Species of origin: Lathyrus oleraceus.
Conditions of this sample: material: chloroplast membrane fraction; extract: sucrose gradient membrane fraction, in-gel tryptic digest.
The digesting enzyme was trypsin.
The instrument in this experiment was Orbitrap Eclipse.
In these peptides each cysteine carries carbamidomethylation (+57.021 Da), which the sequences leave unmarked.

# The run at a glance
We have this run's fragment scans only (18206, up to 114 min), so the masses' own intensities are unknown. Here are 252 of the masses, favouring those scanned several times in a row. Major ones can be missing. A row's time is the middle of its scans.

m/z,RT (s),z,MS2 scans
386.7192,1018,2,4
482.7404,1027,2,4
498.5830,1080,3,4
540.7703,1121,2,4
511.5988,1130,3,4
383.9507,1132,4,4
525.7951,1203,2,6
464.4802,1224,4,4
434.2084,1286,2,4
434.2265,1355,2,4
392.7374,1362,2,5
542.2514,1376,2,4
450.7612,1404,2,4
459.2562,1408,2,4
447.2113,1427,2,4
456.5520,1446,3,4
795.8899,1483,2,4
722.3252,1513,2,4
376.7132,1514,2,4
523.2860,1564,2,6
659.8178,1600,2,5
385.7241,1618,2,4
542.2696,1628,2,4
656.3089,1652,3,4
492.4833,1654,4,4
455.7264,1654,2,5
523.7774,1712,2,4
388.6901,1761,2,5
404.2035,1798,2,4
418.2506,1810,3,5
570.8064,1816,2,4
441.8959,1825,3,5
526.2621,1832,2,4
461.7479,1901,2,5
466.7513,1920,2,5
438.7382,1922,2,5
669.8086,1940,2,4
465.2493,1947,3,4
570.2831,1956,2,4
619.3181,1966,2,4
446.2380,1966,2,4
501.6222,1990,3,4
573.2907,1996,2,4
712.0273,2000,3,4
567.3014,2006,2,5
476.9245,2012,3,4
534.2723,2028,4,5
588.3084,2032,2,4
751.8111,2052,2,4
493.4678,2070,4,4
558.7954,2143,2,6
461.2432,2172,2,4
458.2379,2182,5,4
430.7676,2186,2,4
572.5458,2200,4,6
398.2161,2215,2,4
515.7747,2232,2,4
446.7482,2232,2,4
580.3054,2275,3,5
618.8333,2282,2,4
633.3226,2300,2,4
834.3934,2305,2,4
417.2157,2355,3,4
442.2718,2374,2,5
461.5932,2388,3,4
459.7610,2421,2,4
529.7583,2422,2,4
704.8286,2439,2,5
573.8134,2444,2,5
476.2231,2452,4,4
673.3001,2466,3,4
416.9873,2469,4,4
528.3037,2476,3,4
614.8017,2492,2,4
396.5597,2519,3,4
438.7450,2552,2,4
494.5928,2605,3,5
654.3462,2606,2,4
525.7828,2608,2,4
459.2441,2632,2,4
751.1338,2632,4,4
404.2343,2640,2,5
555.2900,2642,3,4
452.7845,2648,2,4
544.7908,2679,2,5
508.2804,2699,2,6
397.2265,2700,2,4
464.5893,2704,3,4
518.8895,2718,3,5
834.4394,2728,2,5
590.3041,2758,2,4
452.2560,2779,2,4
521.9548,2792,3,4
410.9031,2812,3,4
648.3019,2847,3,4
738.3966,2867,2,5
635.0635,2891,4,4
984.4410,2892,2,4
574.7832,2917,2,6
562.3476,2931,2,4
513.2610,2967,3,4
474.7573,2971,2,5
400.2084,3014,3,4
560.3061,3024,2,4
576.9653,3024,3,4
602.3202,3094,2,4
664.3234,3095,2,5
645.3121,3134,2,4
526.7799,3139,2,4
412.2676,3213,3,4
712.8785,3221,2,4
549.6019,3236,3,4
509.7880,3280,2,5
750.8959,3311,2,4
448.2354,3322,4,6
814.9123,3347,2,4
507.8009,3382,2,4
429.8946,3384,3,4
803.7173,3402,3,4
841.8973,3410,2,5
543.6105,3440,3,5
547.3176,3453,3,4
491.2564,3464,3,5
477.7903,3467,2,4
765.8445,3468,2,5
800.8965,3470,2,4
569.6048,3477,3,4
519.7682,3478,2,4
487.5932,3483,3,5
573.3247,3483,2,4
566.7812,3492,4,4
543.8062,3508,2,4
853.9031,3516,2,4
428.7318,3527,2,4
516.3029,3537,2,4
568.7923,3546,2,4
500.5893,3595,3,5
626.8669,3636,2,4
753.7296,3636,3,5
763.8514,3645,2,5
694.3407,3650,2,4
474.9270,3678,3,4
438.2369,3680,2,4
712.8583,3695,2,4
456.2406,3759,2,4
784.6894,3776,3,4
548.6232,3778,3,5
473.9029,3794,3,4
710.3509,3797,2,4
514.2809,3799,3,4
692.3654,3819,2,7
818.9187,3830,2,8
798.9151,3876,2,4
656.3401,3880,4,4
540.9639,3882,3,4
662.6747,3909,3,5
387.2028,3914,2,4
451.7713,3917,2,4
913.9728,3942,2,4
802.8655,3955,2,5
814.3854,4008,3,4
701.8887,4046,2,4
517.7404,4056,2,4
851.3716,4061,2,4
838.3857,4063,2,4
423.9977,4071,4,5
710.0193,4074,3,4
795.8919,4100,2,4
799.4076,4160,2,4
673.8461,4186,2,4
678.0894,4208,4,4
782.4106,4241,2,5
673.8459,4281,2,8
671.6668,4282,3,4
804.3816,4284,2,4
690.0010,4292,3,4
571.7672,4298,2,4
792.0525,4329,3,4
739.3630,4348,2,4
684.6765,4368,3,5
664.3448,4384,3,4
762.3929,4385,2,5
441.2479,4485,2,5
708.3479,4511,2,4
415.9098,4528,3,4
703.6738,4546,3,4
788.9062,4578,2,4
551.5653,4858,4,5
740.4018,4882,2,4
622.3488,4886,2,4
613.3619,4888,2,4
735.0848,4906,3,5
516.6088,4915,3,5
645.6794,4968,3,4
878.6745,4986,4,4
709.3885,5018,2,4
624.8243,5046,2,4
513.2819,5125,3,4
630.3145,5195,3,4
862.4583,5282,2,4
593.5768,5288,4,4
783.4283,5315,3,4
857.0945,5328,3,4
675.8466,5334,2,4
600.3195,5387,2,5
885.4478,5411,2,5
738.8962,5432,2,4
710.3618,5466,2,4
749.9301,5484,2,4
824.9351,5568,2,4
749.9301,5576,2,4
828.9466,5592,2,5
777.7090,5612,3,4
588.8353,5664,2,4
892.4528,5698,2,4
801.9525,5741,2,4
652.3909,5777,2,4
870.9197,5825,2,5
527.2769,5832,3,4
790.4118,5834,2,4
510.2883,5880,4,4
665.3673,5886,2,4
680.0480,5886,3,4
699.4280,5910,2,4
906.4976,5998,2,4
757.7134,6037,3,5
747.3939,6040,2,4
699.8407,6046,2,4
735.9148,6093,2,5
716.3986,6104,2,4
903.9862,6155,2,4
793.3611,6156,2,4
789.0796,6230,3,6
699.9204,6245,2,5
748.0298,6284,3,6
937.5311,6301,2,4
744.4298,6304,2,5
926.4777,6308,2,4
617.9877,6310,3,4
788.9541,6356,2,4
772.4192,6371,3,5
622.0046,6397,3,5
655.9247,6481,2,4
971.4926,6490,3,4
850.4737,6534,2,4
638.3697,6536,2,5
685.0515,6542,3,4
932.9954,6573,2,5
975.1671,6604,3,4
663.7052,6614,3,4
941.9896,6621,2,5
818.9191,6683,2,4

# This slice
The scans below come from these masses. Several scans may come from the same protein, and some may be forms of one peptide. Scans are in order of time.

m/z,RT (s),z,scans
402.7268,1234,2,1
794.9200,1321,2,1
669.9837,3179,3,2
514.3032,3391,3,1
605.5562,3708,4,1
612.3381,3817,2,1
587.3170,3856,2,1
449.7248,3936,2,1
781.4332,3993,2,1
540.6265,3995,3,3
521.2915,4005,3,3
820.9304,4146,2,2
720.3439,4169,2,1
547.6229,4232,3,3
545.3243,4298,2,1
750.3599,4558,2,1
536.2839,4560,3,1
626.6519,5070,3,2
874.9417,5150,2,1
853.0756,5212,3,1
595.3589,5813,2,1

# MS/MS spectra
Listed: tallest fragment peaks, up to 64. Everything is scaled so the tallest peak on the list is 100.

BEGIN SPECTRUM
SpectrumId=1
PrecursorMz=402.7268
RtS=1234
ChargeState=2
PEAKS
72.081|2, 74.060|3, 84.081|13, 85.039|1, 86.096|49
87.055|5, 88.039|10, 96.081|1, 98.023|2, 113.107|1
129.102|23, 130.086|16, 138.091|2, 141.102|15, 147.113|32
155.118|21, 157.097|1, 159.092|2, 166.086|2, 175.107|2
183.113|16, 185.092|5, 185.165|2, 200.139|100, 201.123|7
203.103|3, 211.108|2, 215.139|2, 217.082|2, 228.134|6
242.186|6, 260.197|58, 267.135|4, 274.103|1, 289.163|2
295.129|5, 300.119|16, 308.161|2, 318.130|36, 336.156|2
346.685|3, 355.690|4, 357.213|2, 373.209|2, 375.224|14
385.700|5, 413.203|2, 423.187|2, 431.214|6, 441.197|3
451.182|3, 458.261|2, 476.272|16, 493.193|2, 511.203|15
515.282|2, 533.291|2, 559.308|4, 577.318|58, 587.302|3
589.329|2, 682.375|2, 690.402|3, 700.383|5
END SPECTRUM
Proposed peptide: NITTDIK (0.99)
Source protein: Outer plastidial membrane protein porin (POR1, P42054)
Ions assigned:
147.113 y1
260.197 y2
375.224 y3
476.272 y4
577.318 y5
289.163 y5^2+
690.402 y6
228.134 b2
129.102 y1-H2O
130.086 y1-NH3
242.186 y2-H2O
357.213 y3-H2O
458.261 y4-H2O
559.308 y5-H2O
211.108 b2-NH3
413.203 b4-NH3
87.055 a1
200.139 a2
175.107 internal TT-CO
185.092 internal TT-H2O
203.103 internal TT
215.139 internal IT
217.082 internal TD
300.119 internal TTD-H2O
318.130 internal TTD
431.214 internal ITTD
74.060 imm. T
84.081 imm. K-NH3
86.096 imm. L/I
88.039 imm. D

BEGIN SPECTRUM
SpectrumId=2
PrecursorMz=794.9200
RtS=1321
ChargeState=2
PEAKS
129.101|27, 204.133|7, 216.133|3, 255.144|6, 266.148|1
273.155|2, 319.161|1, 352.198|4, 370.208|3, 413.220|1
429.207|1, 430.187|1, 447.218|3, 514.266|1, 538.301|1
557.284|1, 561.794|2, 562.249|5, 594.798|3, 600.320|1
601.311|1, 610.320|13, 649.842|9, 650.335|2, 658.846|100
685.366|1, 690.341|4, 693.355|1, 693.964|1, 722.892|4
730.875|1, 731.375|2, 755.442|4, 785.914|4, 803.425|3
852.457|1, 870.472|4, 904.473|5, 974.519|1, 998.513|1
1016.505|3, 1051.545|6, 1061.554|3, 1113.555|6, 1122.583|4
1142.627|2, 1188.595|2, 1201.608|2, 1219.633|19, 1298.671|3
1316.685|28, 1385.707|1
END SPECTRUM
Proposed peptide: GSKPPAFTLKDQDGK (0.99)
Source protein: Peroxiredoxin Q, chloroplastic (KIW84_040684, A0A9D5AKE0)
Ions assigned:
204.133 y2
319.161 y3
447.218 y4
562.249 y5
690.341 y6
803.425 y7
904.473 y8
1051.545 y9
1122.583 y10
561.794 y10^2+
1219.633 y11
610.320 y11^2+
1316.685 y12
658.846 y12^2+
722.892 y13^2+
273.155 b3
370.208 b4
538.301 b6
685.366 b7
1142.627 b11
1385.707 b13
693.355 b13^2+
129.101 y1-H2O
429.207 y4-H2O
601.311 y11-H2O^2+
1298.671 y12-H2O
649.842 y12-H2O^2+
650.335 y12-NH3^2+
255.144 b3-H2O
352.198 b4-H2O
785.914 precursor-H2O^2+
216.133 internal SK
266.148 internal PPA
413.220 internal PPAF
514.266 internal PPAFT

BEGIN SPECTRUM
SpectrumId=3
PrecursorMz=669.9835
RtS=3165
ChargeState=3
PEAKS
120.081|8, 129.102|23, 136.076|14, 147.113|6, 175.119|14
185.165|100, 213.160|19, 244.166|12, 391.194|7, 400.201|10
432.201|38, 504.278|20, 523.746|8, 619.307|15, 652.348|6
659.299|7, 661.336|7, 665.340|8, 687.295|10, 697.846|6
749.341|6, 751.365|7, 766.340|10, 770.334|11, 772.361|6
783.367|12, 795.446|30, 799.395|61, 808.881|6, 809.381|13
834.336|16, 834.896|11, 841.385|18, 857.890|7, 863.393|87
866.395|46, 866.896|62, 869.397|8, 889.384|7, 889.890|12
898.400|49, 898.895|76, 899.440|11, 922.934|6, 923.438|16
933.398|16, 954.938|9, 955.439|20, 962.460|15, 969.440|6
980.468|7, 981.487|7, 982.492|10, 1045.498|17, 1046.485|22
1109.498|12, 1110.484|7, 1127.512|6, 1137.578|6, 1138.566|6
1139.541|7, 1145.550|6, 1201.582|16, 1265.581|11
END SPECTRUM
Proposed peptide: VIDDGDKGVM[Oxidation]VPM[Oxidation]DLSER (0.99)
Source protein: Zeta toxin domain-containing protein (KIW84_063677, A0A9D4WAH3)
Ions assigned:
175.119 y1
391.194 y3
504.278 y4
619.307 y5
766.340 y6
863.393 y7
432.201 y7^2+
962.460 y8
1109.498 y9
1265.581 y11
783.367 y14^2+
898.400 y16^2+
954.938 y17^2+
213.160 b2
899.440 b9
1046.485 b10
523.746 b10^2+
1145.550 b11
809.381 b15^2+
799.395 y7-CH4SO
400.201 y7-CH4SO^2+
1045.498 y9-CH4SO
1201.582 y11-CH4SO
751.365 y14-CH4SO^2+
866.395 y16-CH4SO^2+
889.384 y16-H2O^2+
889.890 y16-NH3^2+
922.934 y17-CH4SO^2+
185.165 a2
866.896 y16-CH4SO^2+ iso1
898.895 y16^2+ iso1
955.439 y17^2+ iso1

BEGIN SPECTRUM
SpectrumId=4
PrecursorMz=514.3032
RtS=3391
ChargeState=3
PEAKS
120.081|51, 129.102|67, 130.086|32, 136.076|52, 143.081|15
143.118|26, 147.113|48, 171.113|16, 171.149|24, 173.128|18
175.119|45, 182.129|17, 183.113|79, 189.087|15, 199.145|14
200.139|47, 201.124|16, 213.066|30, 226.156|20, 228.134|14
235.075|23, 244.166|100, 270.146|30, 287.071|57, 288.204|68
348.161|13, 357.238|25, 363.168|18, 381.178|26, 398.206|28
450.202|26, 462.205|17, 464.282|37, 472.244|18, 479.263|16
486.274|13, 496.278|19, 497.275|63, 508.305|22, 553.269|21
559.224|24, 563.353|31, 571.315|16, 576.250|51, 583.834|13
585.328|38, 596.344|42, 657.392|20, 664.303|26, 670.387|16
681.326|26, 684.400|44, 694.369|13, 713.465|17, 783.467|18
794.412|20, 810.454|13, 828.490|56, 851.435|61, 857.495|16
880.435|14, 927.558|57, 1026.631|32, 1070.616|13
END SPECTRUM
Proposed peptide: QVSTVVVDDKIIPK (0.99)
Source protein: Zeta toxin domain-containing protein (KIW84_063677, A0A9D4WAH3)
Ions assigned:
147.113 y1
244.166 y2
713.465 y6
357.238 y6^2+
828.490 y7
927.558 y8
464.282 y8^2+
1026.631 y9
563.353 y10^2+
657.392 y12^2+
228.134 b2
129.102 y1-H2O
130.086 y1-NH3
226.156 y2-H2O
398.206 b4-H2O
497.275 b5-H2O
596.344 b6-H2O
810.454 b8-H2O
583.834 b11-H2O^2+
200.139 a2
508.305 precursor-H2O^3+
472.244 internal DDKI
Probable co-eluting peptide: SM[Oxidation]LNNLGLQNYEK/3 at m/z 513.92, with b2 235.075, b3 348.161, b4 462.205, y4 553.269, b5 576.250, y5 681.326, y6 794.412, y7 851.435

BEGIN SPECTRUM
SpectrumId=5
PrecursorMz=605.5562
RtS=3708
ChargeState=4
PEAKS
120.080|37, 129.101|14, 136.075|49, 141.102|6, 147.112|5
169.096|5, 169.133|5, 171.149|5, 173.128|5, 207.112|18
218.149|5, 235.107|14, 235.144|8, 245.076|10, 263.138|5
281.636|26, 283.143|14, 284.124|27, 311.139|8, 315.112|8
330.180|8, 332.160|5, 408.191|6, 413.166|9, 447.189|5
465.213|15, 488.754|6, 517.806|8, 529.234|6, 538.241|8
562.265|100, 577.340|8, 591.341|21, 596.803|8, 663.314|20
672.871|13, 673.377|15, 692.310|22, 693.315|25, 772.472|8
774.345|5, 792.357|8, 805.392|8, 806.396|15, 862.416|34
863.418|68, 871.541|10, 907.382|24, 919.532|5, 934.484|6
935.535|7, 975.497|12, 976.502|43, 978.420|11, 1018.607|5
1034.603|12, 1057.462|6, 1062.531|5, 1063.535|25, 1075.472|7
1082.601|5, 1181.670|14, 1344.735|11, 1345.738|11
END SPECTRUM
Proposed peptide: YKGKPVVVYFYPADETPGCTK (0.99)
Source protein: Peroxiredoxin Q, chloroplastic (KIW84_040684, A0A9D5AKE0)
Ions assigned:
147.112 y1
408.191 y3
465.213 y4
562.265 y5
281.636 y5^2+
663.314 y6
332.160 y6^2+
792.357 y7
907.382 y8
978.420 y9
1075.472 y10
538.241 y10^2+
772.472 b7
871.541 b8
1034.603 b9
517.806 b9^2+
1181.670 b10
591.341 b10^2+
1344.735 b11
672.871 b11^2+
129.101 y1-H2O
774.345 y7-H2O
1057.462 y10-H2O
529.234 y10-H2O^2+
141.102 internal PA-CO
169.096 internal PA
235.144 internal VY-CO
245.076 internal DE
263.138 internal VY
283.143 internal YF-CO
284.124 internal PAD
311.139 internal YF
315.112 internal PGC
413.166 internal PADE
447.189 internal YPAD
120.080 imm. F
136.075 imm. Y
673.377 b11^2+ iso1
1345.738 b11 iso1

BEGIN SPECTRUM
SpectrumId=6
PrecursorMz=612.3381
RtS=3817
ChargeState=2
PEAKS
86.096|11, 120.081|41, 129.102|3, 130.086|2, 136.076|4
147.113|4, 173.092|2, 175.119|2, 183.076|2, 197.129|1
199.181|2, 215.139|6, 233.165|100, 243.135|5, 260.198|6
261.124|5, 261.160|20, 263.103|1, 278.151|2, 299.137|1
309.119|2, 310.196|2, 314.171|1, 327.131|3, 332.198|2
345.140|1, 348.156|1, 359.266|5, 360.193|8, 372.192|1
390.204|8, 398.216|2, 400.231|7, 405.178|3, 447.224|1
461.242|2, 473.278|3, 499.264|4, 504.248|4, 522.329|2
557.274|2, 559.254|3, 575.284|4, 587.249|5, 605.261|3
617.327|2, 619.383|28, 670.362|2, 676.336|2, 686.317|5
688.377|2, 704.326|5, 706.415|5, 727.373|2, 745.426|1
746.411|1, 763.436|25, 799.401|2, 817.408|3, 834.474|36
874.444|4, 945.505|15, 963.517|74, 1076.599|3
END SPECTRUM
Proposed peptide: FIEAGSPYVLK (0.99)
Source protein: AB hydrolase-1 domain-containing protein (KIW84_077015, A0A9D4VZR7)
Ions assigned:
147.113 y1
260.198 y2
359.266 y3
522.329 y4
619.383 y5
310.196 y5^2+
706.415 y6
763.436 y7
834.474 y8
963.517 y9
1076.599 y10
261.160 b2
390.204 b3
461.242 b4
129.102 y1-H2O
130.086 y1-NH3
745.426 y7-H2O
746.411 y7-NH3
945.505 y9-H2O
372.192 b3-H2O
233.165 a2
215.139 internal IE-CO
243.135 internal IE
261.124 internal PY
314.171 internal IEA
345.140 internal EAGS
348.156 internal SPY
360.193 internal PYV
405.178 internal GSPY
447.224 internal SPYV
473.278 internal PYVL
86.096 imm. L/I
120.081 imm. F
136.076 imm. Y

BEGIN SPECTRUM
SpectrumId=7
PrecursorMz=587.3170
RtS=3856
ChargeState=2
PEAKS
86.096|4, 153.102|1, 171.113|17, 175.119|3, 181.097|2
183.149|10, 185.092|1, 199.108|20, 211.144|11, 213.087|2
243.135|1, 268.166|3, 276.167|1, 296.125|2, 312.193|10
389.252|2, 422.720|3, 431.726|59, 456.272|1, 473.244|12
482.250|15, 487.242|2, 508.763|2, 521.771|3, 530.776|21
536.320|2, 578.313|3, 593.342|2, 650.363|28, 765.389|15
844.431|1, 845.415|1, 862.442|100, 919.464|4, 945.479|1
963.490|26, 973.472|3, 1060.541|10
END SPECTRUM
Proposed peptide: IPTPDGGFLTR (0.99)
Source protein: Violaxanthin de-epoxidase (KIW84_030223, A0A9D4XP18)
Ions assigned:
175.119 y1
276.167 y2
389.252 y3
536.320 y4
593.342 y5
650.363 y6
765.389 y7
862.442 y8
431.726 y8^2+
963.490 y9
482.250 y9^2+
1060.541 y10
530.776 y10^2+
211.144 b2
312.193 b3
844.431 y8-H2O
845.415 y8-NH3
422.720 y8-H2O^2+
945.479 y9-H2O
473.244 y9-H2O^2+
521.771 y10-H2O^2+
183.149 a2
578.313 precursor-H2O^2+
171.113 internal PT-CO
181.097 internal PT-H2O
185.092 internal PD-CO
199.108 internal PT
213.087 internal PD
86.096 imm. L/I

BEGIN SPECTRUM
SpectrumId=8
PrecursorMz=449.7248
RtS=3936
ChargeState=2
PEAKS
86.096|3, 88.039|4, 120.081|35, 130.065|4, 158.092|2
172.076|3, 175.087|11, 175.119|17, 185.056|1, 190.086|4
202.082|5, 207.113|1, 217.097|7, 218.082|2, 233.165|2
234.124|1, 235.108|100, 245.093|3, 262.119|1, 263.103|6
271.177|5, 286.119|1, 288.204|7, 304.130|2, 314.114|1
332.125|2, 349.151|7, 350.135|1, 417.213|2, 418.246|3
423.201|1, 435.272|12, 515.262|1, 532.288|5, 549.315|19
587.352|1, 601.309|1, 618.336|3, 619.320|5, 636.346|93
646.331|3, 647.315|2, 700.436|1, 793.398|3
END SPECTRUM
Proposed peptide: DFSNFIR (0.99)
Source protein: Violaxanthin de-epoxidase (KIW84_030223, A0A9D4XP18)
Ions assigned:
175.119 y1
288.204 y2
435.272 y3
549.315 y4
636.346 y5
263.103 b2
350.135 b3
158.092 y1-NH3
271.177 y2-NH3
418.246 y3-NH3
532.288 y4-NH3
618.336 y5-H2O
619.320 y5-NH3
245.093 b2-H2O
332.125 b3-H2O
88.039 a1
235.108 a2
202.082 internal SN
234.124 internal NF-CO
262.119 internal NF
349.151 internal FSN
86.096 imm. L/I
120.081 imm. F

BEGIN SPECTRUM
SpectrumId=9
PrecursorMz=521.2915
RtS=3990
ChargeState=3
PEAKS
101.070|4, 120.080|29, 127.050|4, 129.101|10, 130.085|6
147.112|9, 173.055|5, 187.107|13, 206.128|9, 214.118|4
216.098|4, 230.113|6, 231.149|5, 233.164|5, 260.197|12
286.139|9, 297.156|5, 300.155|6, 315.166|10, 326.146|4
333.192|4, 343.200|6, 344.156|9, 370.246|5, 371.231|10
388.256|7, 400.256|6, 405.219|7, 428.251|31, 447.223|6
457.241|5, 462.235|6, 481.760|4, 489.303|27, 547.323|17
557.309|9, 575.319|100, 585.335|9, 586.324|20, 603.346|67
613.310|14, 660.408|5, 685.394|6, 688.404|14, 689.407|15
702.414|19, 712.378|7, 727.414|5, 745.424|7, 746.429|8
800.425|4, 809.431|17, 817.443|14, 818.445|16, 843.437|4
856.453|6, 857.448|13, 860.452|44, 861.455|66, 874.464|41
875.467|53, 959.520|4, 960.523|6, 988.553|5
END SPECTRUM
Proposed peptide: KGELFLGDVNTQLK (0.99)
Source protein: Outer plastidial membrane protein porin (POR1, P42054)
Ions assigned:
147.112 y1
260.197 y2
388.256 y3
489.303 y4
603.346 y5
702.414 y6
817.443 y7
874.464 y8
315.166 b3
428.251 b4
575.319 b5
688.404 b6
745.424 b7
860.452 b8
959.520 b9
129.101 y1-H2O
130.085 y1-NH3
370.246 y3-H2O
371.231 y3-NH3
585.335 y5-H2O
586.324 y5-NH3
685.394 y6-NH3
343.200 y6-NH3^2+
856.453 y8-H2O
297.156 b3-H2O
557.309 b5-H2O
727.414 b7-H2O
400.256 a4
547.323 a5
660.408 a6
173.055 internal GD
214.118 internal VN
216.098 internal NT
230.113 internal TQ
286.139 internal LGD
300.155 internal GEL
326.146 internal NTQ-H2O
344.156 internal NTQ
447.223 internal GELF
457.241 internal NTQL
101.070 imm. Q
120.080 imm. F

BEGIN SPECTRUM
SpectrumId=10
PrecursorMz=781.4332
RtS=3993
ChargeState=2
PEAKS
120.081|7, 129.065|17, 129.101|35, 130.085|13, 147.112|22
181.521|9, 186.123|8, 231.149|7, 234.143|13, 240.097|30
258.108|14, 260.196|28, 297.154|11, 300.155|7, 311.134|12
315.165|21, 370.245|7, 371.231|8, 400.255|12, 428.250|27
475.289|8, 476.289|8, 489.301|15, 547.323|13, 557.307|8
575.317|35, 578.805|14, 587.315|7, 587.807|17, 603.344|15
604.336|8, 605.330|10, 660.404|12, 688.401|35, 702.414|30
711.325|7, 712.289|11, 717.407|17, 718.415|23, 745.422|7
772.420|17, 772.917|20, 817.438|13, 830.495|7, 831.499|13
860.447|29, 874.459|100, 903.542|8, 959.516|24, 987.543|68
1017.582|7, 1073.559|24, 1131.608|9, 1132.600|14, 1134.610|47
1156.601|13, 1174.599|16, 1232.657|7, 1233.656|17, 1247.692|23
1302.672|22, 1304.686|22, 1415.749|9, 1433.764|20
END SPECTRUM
Same neutral mass as scan 9, at another charge and at about the same time. Shared peaks include that scan's b9, y1, y2, y4, y5, y6, y7 and y8.
Proposed peptide: KGELFLGDVNTQLK (0.99)
Source protein: Outer plastidial membrane protein porin (POR1, P42054)
Ions assigned:
147.112 y1
260.196 y2
489.301 y4
603.344 y5
702.414 y6
817.438 y7
874.459 y8
987.543 y9
1134.610 y10
1247.692 y11
1433.764 y13
186.123 b2
315.165 b3
428.250 b4
575.317 b5
688.401 b6
745.422 b7
860.447 b8
959.516 b9
1073.559 b10
1174.599 b11
587.807 b11^2+
1302.672 b12
1415.749 b13
129.101 y1-H2O
130.085 y1-NH3
370.245 y3-H2O
371.231 y3-NH3
297.154 b3-H2O
557.307 b5-H2O
1156.601 b11-H2O
578.805 b11-H2O^2+
400.255 a4
547.323 a5
660.404 a6
772.420 precursor-H2O^2+
772.917 precursor-NH3^2+
300.155 internal GEL
120.081 imm. F

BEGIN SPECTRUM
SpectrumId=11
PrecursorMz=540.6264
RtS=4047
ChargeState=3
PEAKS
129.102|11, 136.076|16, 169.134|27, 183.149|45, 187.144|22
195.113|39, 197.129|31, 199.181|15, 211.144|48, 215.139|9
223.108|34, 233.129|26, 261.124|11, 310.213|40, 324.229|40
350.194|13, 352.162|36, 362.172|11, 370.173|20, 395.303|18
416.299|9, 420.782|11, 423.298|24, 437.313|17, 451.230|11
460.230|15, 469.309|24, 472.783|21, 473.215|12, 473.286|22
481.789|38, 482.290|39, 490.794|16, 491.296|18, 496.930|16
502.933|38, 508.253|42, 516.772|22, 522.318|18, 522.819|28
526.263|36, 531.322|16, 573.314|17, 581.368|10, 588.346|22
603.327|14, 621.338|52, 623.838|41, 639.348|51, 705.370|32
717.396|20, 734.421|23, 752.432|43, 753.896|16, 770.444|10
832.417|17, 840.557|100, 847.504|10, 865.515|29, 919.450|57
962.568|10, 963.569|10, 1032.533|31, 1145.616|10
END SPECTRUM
Proposed peptide: LPYTLLSDEGN[Deamidated]KIR (0.98)
Source protein: Peroxiredoxin Q, chloroplastic (KIW84_040684, A0A9D5AKE0)
Ions assigned:
416.299 y3
531.322 y4
717.396 y6
832.417 y7
919.450 y8
460.230 y8^2+
516.772 y9^2+
1145.616 y10
573.314 y10^2+
623.838 y11^2+
705.370 y12^2+
753.896 y13^2+
502.933 y13^3+
211.144 b2
588.346 b5
1032.533 b9
350.194 y6-H2O^2+
508.253 y9-NH3^2+
770.444 b7-H2O
183.149 a2
362.172 internal PYT
136.076 imm. Y

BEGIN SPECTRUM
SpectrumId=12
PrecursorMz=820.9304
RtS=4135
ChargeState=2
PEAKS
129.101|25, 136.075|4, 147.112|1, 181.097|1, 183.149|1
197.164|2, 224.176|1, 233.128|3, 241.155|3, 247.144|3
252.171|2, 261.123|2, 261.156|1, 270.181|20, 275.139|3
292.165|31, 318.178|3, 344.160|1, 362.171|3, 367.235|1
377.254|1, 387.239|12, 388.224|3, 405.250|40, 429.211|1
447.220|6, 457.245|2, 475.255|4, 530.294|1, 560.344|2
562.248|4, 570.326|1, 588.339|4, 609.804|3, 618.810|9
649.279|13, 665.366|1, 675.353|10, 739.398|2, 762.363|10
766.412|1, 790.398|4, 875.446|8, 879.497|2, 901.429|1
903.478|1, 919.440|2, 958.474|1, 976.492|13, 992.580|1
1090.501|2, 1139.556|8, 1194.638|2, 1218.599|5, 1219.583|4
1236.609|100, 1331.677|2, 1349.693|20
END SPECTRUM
Proposed peptide: YKLPYTLLSDEGNK (0.99)
Source protein: Peroxiredoxin Q, chloroplastic (KIW84_040684, A0A9D5AKE0)
Ions assigned:
147.112 y1
261.156 y2
318.178 y3
447.220 y4
562.248 y5
649.279 y6
762.363 y7
875.446 y8
976.492 y9
1139.556 y10
1236.609 y11
618.810 y11^2+
1349.693 y12
675.353 y12^2+
739.398 y13^2+
292.165 b2
405.250 b3
665.366 b5
766.412 b6
879.497 b7
992.580 b8
1194.638 b10
129.101 y1-H2O
429.211 y4-H2O
958.474 y9-H2O
1218.599 y11-H2O
1219.583 y11-NH3
609.804 y11-H2O^2+
1331.677 y12-H2O
275.139 b2-NH3
387.239 b3-H2O
388.224 b3-NH3
377.254 a3
233.128 internal PY-CO
261.123 internal PY
344.160 internal PYT-H2O
362.171 internal PYT
475.255 internal LPYT
588.339 internal PYTLL
136.075 imm. Y

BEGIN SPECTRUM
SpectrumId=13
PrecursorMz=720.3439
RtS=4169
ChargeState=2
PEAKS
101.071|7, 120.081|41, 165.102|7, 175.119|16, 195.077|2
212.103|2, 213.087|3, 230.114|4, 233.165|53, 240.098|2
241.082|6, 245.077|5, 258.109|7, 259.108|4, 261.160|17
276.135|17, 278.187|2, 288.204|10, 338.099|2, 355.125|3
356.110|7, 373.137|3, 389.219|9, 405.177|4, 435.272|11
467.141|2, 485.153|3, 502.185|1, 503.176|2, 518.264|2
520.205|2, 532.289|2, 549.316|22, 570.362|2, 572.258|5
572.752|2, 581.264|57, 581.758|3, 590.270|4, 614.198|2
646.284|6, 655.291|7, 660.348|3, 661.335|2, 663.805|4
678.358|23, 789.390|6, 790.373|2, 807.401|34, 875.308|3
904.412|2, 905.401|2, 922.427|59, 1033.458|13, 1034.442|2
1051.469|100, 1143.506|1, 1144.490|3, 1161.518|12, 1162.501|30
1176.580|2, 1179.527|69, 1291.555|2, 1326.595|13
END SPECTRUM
Proposed peptide: IFQEDEENFLR (0.99)
Source protein: Violaxanthin de-epoxidase (KIW84_030223, A0A9D4XP18)
Ions assigned:
175.119 y1
288.204 y2
435.272 y3
549.316 y4
678.358 y5
807.401 y6
922.427 y7
1051.469 y8
1179.527 y9
590.270 y9^2+
1326.595 y10
663.805 y10^2+
261.160 b2
389.219 b3
518.264 b4
532.289 y4-NH3
660.348 y5-H2O
661.335 y5-NH3
789.390 y6-H2O
790.373 y6-NH3
904.412 y7-H2O
905.401 y7-NH3
1033.458 y8-H2O
1034.442 y8-NH3
1161.518 y9-H2O
1162.501 y9-NH3
581.264 y9-H2O^2+
581.758 y9-NH3^2+
655.291 y10-NH3^2+
233.165 a2
230.114 internal QE-CO
240.098 internal QE-H2O
245.077 internal ED
258.109 internal QE
276.135 internal FQ
355.125 internal QED-H2O
373.137 internal QED
405.177 internal FQE
520.205 internal FQED
101.071 imm. Q
120.081 imm. F

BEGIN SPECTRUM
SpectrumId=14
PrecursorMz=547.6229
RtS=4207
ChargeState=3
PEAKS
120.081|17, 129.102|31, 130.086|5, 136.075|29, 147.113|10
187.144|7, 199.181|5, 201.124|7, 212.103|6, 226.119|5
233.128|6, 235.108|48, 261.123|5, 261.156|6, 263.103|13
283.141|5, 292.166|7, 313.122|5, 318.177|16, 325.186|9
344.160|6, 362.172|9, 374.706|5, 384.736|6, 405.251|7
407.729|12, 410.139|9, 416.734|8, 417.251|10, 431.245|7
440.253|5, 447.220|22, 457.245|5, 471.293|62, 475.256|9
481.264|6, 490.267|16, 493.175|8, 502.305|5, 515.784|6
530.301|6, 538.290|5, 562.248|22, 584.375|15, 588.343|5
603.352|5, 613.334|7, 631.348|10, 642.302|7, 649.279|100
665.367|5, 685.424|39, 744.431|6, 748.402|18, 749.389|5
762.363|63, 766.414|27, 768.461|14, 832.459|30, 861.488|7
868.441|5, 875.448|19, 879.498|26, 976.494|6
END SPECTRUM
The same neutral mass as scan 12, in a different charge state. The peaks in common include scan 12's y2, y3, y4, y5, y6, y7, y8 and y9.
Proposed peptide: YKLPYTLLSDEGNK (0.99)
Source protein: Peroxiredoxin Q, chloroplastic (KIW84_040684, A0A9D5AKE0)
Ions assigned:
147.113 y1
261.156 y2
318.177 y3
447.220 y4
562.248 y5
649.279 y6
762.363 y7
875.448 y8
976.494 y9
292.166 b2
405.251 b3
502.305 b4
665.367 b5
766.414 b6
879.498 b7
440.253 b7^2+
129.102 y1-H2O
130.086 y1-NH3
748.402 b6-H2O
749.389 b6-NH3
374.706 b6-H2O^2+
861.488 b7-H2O
431.245 b7-H2O^2+
201.124 internal LS
233.128 internal PY-CO
261.123 internal PY
344.160 internal PYT-H2O
362.172 internal PYT
475.256 internal LPYT
588.343 internal PYTLL
136.075 imm. Y

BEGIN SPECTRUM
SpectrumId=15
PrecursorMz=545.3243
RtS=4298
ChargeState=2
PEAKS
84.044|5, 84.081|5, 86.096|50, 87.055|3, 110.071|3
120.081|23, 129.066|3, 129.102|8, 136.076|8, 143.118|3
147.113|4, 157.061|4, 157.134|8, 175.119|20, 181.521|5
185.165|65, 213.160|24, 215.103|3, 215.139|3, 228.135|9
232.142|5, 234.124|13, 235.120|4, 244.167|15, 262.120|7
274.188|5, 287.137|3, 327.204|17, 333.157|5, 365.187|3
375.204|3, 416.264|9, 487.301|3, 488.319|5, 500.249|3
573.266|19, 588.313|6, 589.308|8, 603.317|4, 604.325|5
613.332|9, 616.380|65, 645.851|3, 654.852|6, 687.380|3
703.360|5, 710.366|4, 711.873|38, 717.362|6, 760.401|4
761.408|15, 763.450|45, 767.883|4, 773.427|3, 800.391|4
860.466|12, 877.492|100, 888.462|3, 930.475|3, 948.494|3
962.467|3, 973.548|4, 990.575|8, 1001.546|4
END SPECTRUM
Proposed peptide: VLNFAGTLVR (0.90)
Ions assigned:
175.119 y1
274.188 y2
488.319 y4
616.380 y6
763.450 y7
877.492 y8
990.575 y9
213.160 b2
327.204 b3
860.466 y8-NH3
973.548 y9-NH3
185.165 a2
129.066 internal AG
215.139 internal TL
228.135 internal LN
234.124 internal NF-CO
262.120 internal NF
333.157 internal NFA
375.204 internal LNF
86.096 imm. L/I
87.055 imm. N
120.081 imm. F

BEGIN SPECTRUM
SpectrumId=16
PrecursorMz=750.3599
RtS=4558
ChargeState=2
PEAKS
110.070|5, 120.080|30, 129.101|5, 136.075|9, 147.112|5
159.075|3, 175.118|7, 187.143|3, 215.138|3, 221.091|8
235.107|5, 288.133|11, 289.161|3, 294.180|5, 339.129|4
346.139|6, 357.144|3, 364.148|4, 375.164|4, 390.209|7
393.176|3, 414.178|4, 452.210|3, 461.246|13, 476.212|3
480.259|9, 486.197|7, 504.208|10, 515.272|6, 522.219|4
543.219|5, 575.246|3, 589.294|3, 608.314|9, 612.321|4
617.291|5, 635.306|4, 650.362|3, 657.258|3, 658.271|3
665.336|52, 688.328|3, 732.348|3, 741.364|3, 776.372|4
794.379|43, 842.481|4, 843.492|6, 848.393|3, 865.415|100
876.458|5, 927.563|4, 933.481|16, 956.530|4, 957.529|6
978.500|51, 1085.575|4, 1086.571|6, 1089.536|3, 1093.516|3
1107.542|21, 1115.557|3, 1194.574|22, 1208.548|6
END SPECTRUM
Proposed peptide: GTFSEIAEGFATNR (0.99)
Source protein: AB hydrolase-1 domain-containing protein (KIW84_077015, A0A9D4VZR7)
Ions assigned:
175.118 y1
289.161 y2
390.209 y3
461.246 y4
608.314 y5
665.336 y6
794.379 y7
865.415 y8
978.500 y9
1107.542 y10
1194.574 y11
159.075 b2
393.176 b4
522.219 b5
635.306 b6
776.372 y7-H2O
848.393 y8-NH3
1089.536 y10-H2O
288.133 b3-H2O
375.164 b4-H2O
504.208 b5-H2O
617.291 b6-H2O
688.328 b7-H2O
235.107 internal FS
346.139 internal FSE-H2O
364.148 internal FSE
120.080 imm. F

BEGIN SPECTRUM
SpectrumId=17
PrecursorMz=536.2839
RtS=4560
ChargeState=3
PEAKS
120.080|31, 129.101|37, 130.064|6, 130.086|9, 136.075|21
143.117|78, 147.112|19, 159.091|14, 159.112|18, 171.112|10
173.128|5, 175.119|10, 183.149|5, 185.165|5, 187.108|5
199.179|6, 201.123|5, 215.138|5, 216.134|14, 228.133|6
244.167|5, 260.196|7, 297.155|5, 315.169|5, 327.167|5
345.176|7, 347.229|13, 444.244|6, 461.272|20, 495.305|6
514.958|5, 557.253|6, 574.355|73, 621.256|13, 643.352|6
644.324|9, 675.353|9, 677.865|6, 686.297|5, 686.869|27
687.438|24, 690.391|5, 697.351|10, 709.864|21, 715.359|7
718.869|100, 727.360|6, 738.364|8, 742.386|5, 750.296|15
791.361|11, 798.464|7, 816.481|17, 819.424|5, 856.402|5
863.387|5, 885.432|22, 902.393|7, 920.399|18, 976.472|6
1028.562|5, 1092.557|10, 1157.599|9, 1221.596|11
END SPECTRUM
Proposed peptide: GLSKEEM[Oxidation]EILNSLK (0.99)
Source protein: Violaxanthin de-epoxidase (KIW84_030223, A0A9D4XP18)
Ions assigned:
147.112 y1
260.196 y2
347.229 y3
461.272 y4
574.355 y5
687.438 y6
816.481 y7
1092.557 y9
1221.596 y10
675.353 y11^2+
718.869 y12^2+
171.112 b2
644.324 b6
791.361 b7
920.399 b8
129.101 y1-H2O
130.086 y1-NH3
444.244 y4-NH3
798.464 y7-H2O
1028.562 y9-CH4SO
1157.599 y10-CH4SO
643.352 y11-CH4SO^2+
686.869 y12-CH4SO^2+
709.864 y12-H2O^2+
727.360 b7-CH4SO
856.402 b8-CH4SO
902.393 b8-H2O
143.117 a2
173.128 internal LS-CO
201.123 internal LS
216.134 internal SK
228.133 internal LN
327.167 internal SKE-H2O
345.176 internal SKE

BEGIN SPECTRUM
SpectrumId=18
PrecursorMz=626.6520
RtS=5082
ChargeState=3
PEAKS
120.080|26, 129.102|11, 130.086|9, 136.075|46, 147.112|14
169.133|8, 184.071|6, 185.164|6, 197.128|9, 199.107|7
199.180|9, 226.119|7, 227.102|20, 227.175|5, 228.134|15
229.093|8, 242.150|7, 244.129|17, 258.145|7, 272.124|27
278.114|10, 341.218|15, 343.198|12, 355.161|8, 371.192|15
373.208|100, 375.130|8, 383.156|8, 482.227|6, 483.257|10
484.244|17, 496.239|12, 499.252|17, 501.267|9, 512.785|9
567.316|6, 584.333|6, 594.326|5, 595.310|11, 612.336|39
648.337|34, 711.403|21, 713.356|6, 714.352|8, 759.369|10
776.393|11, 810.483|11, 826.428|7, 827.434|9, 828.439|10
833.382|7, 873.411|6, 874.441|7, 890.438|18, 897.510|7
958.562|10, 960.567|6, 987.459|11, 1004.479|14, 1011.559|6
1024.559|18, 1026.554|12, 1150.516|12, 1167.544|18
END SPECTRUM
Proposed peptide: N[Deamidated]GVVQLVYNNQFQPEK (0.90)
Source protein: Peroxiredoxin Q, chloroplastic (KIW84_040684, A0A9D5AKE0)
Ions assigned:
147.112 y1
373.208 y3
501.267 y4
648.337 y5
776.393 y6
890.438 y7
1004.479 y8
1167.544 y9
272.124 b3
371.192 b4
499.252 b5
612.336 b6
711.403 b7
129.102 y1-H2O
130.086 y1-NH3
258.145 y2-H2O
483.257 y4-H2O
484.244 y4-NH3
759.369 y6-NH3
873.411 y7-NH3
987.459 y8-NH3
1150.516 y9-NH3
482.227 b5-NH3
594.326 b6-H2O
595.310 b6-NH3
244.129 a3
343.198 a4
199.107 internal PE-CO
226.119 internal QP
227.102 internal PE
228.134 internal VQ
229.093 internal NN
242.150 internal QL
278.114 internal YN
341.218 internal VQL
355.161 internal QPE
120.080 imm. F
136.075 imm. Y

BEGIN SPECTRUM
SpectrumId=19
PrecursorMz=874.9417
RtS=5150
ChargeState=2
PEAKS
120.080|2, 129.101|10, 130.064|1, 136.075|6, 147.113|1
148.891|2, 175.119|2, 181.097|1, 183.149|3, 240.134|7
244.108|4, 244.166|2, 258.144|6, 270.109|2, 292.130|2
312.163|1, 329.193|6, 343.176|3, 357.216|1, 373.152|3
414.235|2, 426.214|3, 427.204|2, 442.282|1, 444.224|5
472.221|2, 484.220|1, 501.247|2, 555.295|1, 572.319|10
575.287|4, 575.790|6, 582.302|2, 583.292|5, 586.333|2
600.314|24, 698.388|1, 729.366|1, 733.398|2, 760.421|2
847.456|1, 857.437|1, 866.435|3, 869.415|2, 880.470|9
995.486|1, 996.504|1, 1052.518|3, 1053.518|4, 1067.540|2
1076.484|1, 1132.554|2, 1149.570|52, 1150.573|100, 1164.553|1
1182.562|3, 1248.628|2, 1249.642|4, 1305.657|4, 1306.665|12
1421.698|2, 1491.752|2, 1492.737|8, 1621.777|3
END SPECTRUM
Proposed peptide: KEWGVPGDFFGSLPGR (0.99)
Source protein: Peroxiredoxin Q, chloroplastic (KIW84_040684, A0A9D5AKE0)
Ions assigned:
175.119 y1
329.193 y3
442.282 y4
586.333 y6
733.398 y7
880.470 y8
995.486 y9
1052.518 y10
1149.570 y11
575.287 y11^2+
1248.628 y12
1305.657 y13
1491.752 y14
258.144 b2
444.224 b3
501.247 b4
600.314 b5
869.415 b8
312.163 y3-NH3
1132.554 y11-NH3
240.134 b2-H2O
426.214 b3-H2O
484.220 b4-NH3
582.302 b5-H2O
583.292 b5-NH3
572.319 a5
866.435 precursor-NH3^2+
244.108 internal WG
270.109 internal PGD
292.130 internal FGS
343.176 internal WGV
373.152 internal EWG
472.221 internal EWGV
120.080 imm. F
1053.518 y10 iso1

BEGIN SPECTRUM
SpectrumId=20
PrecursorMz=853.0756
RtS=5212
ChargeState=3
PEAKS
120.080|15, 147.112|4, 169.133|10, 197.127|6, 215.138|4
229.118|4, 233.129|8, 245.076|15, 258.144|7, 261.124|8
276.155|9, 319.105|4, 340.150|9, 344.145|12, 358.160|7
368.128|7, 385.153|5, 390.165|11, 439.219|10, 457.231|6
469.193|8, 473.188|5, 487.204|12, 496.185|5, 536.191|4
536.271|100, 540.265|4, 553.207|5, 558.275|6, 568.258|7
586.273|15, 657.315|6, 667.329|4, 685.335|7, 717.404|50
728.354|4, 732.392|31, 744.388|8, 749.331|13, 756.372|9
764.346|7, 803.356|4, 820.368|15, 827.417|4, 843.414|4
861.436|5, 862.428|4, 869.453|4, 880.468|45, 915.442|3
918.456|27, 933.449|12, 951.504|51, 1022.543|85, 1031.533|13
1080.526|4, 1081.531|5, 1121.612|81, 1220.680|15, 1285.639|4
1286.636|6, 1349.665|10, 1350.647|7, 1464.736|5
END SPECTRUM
Proposed peptide: YGM[Oxidation]QGPVALFQGNM[Oxidation]LGEPVPYEK (0.99)
Source protein: Mechanosensitive ion channel MscS domain-containing protein (KIW84_045320, A0A9D4XK46)
Ions assigned:
147.112 y1
276.155 y2
439.219 y3
536.271 y4
732.392 y6
861.436 y7
918.456 y8
1031.533 y9
368.128 b3
496.185 b4
553.207 b5
749.331 b7
820.368 b8
933.449 b9
1080.526 b10
258.144 y2-H2O
1285.639 y12-CH4SO
685.335 b7-CH4SO
869.453 b9-CH4SO
915.442 b9-H2O
319.105 internal GNM[Oxidation]
390.165 internal PYE
120.080 imm. F
1081.531 b10 iso1
1286.636 y12-CH4SO iso1
Probable co-eluting peptide: ELDEVVAAYPQAFVR/2 at m/z 853.94, with b3 358.160, b4 487.204, b5 586.273, y6 717.404, b7 756.372, b8 827.417, y7 880.468, y8 951.504, y9 1022.543, y10 1121.612, y11 1220.680

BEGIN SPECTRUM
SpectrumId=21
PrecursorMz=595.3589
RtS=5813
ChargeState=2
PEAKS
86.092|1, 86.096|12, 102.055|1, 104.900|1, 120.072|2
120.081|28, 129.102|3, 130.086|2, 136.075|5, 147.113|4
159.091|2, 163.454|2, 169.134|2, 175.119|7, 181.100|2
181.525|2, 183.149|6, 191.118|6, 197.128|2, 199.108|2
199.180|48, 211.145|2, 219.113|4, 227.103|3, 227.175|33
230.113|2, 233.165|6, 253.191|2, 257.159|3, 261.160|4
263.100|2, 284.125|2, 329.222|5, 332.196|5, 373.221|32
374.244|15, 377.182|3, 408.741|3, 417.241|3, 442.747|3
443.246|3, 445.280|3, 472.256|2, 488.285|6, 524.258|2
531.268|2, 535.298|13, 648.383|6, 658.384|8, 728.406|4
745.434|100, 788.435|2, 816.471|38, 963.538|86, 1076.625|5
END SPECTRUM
Proposed peptide: LLFAPINFVR (0.99)
Source protein: Fungal lipase-like domain-containing protein (KIW84_046151, A0A9D4XMC4)
Ions assigned:
175.119 y1
535.298 y4
648.383 y5
745.434 y6
373.221 y6^2+
816.471 y7
408.741 y7^2+
963.538 y8
1076.625 y9
227.175 b2
374.244 b3
445.280 b4
257.159 y2-NH3
728.406 y6-NH3
199.180 a2
183.149 internal PI-CO
191.118 internal FA-CO
211.145 internal PI
219.113 internal FA
233.165 internal LF-CO
261.160 internal LF
332.196 internal LFA
472.256 internal PINF
86.096 imm. L/I
120.081 imm. F

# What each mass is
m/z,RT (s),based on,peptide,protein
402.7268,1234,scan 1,NITTDIK,POR1
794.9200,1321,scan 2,GSKPPAFTLKDQDGK,"Peroxiredoxin Q, chloroplastic (A0A9D5AKE0)"
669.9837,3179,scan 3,VIDDGDKGVM[Oxidation]VPM[Oxidation]DLSER,Zeta toxin domain-containing protein (A0A9D4WAH3)
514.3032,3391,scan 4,QVSTVVVDDKIIPK,Zeta toxin domain-containing protein (A0A9D4WAH3)
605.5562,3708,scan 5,YKGKPVVVYFYPADETPGCTK,"Peroxiredoxin Q, chloroplastic (A0A9D5AKE0)"
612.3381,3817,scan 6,FIEAGSPYVLK,AB hydrolase-1 domain-containing protein (A0A9D4VZR7)
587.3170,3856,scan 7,IPTPDGGFLTR,Violaxanthin de-epoxidase (A0A9D4XP18)
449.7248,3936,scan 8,DFSNFIR,Violaxanthin de-epoxidase (A0A9D4XP18)
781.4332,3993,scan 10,KGELFLGDVNTQLK,POR1
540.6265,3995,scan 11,LPYTLLSDEGN[Deamidated]KIR,"Peroxiredoxin Q, chloroplastic (A0A9D5AKE0)"
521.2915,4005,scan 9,KGELFLGDVNTQLK,POR1
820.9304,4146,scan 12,YKLPYTLLSDEGNK,"Peroxiredoxin Q, chloroplastic (A0A9D5AKE0)"
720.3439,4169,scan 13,IFQEDEENFLR,Violaxanthin de-epoxidase (A0A9D4XP18)
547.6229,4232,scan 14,YKLPYTLLSDEGNK,"Peroxiredoxin Q, chloroplastic (A0A9D5AKE0)"
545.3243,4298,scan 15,VLNFAGTLVR,-
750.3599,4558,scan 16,GTFSEIAEGFATNR,AB hydrolase-1 domain-containing protein (A0A9D4VZR7)
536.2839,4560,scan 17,GLSKEEM[Oxidation]EILNSLK,Violaxanthin de-epoxidase (A0A9D4XP18)
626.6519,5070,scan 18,N[Deamidated]GVVQLVYNNQFQPEK,"Peroxiredoxin Q, chloroplastic (A0A9D5AKE0)"
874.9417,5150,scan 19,KEWGVPGDFFGSLPGR,"Peroxiredoxin Q, chloroplastic (A0A9D5AKE0)"
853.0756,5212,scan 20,YGM[Oxidation]QGPVALFQGNM[Oxidation]LGEPVPYEK,Mechanosensitive ion channel MscS domain-containing protein (A0A9D4XK46)
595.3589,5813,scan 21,LLFAPINFVR,Fungal lipase-like domain-containing protein (A0A9D4XMC4)

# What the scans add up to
- Scans 1, 9 and 10: 2 peptides of Outer plastidial membrane protein porin (POR1, P42054). These scans cover residues 48-61 and 64-70 of its 276 residues.
- Scans 2, 5, 11, 12, 14, 18 and 19: 6 peptides of Peroxiredoxin Q, chloroplastic (KIW84_040684, A0A9D5AKE0). These scans cover residues 79-93, 100-120, 157-188 and 196-211 of its 223 residues.
- Scans 3 and 4: 2 peptides of Zeta toxin domain-containing protein (KIW84_063677, A0A9D4WAH3). These scans cover residues 35-48 and 189-206 of its 515 residues.
- Scans 6 and 16: 2 peptides of AB hydrolase-1 domain-containing protein (KIW84_077015, A0A9D4VZR7). These scans cover residues 263-273 and 305-318 of its 378 residues.
- Scans 7, 8, 13 and 17: 4 peptides of Violaxanthin de-epoxidase (KIW84_030223, A0A9D4XP18). These scans cover residues 261-271, 360-366 and 423-447 of its 467 residues.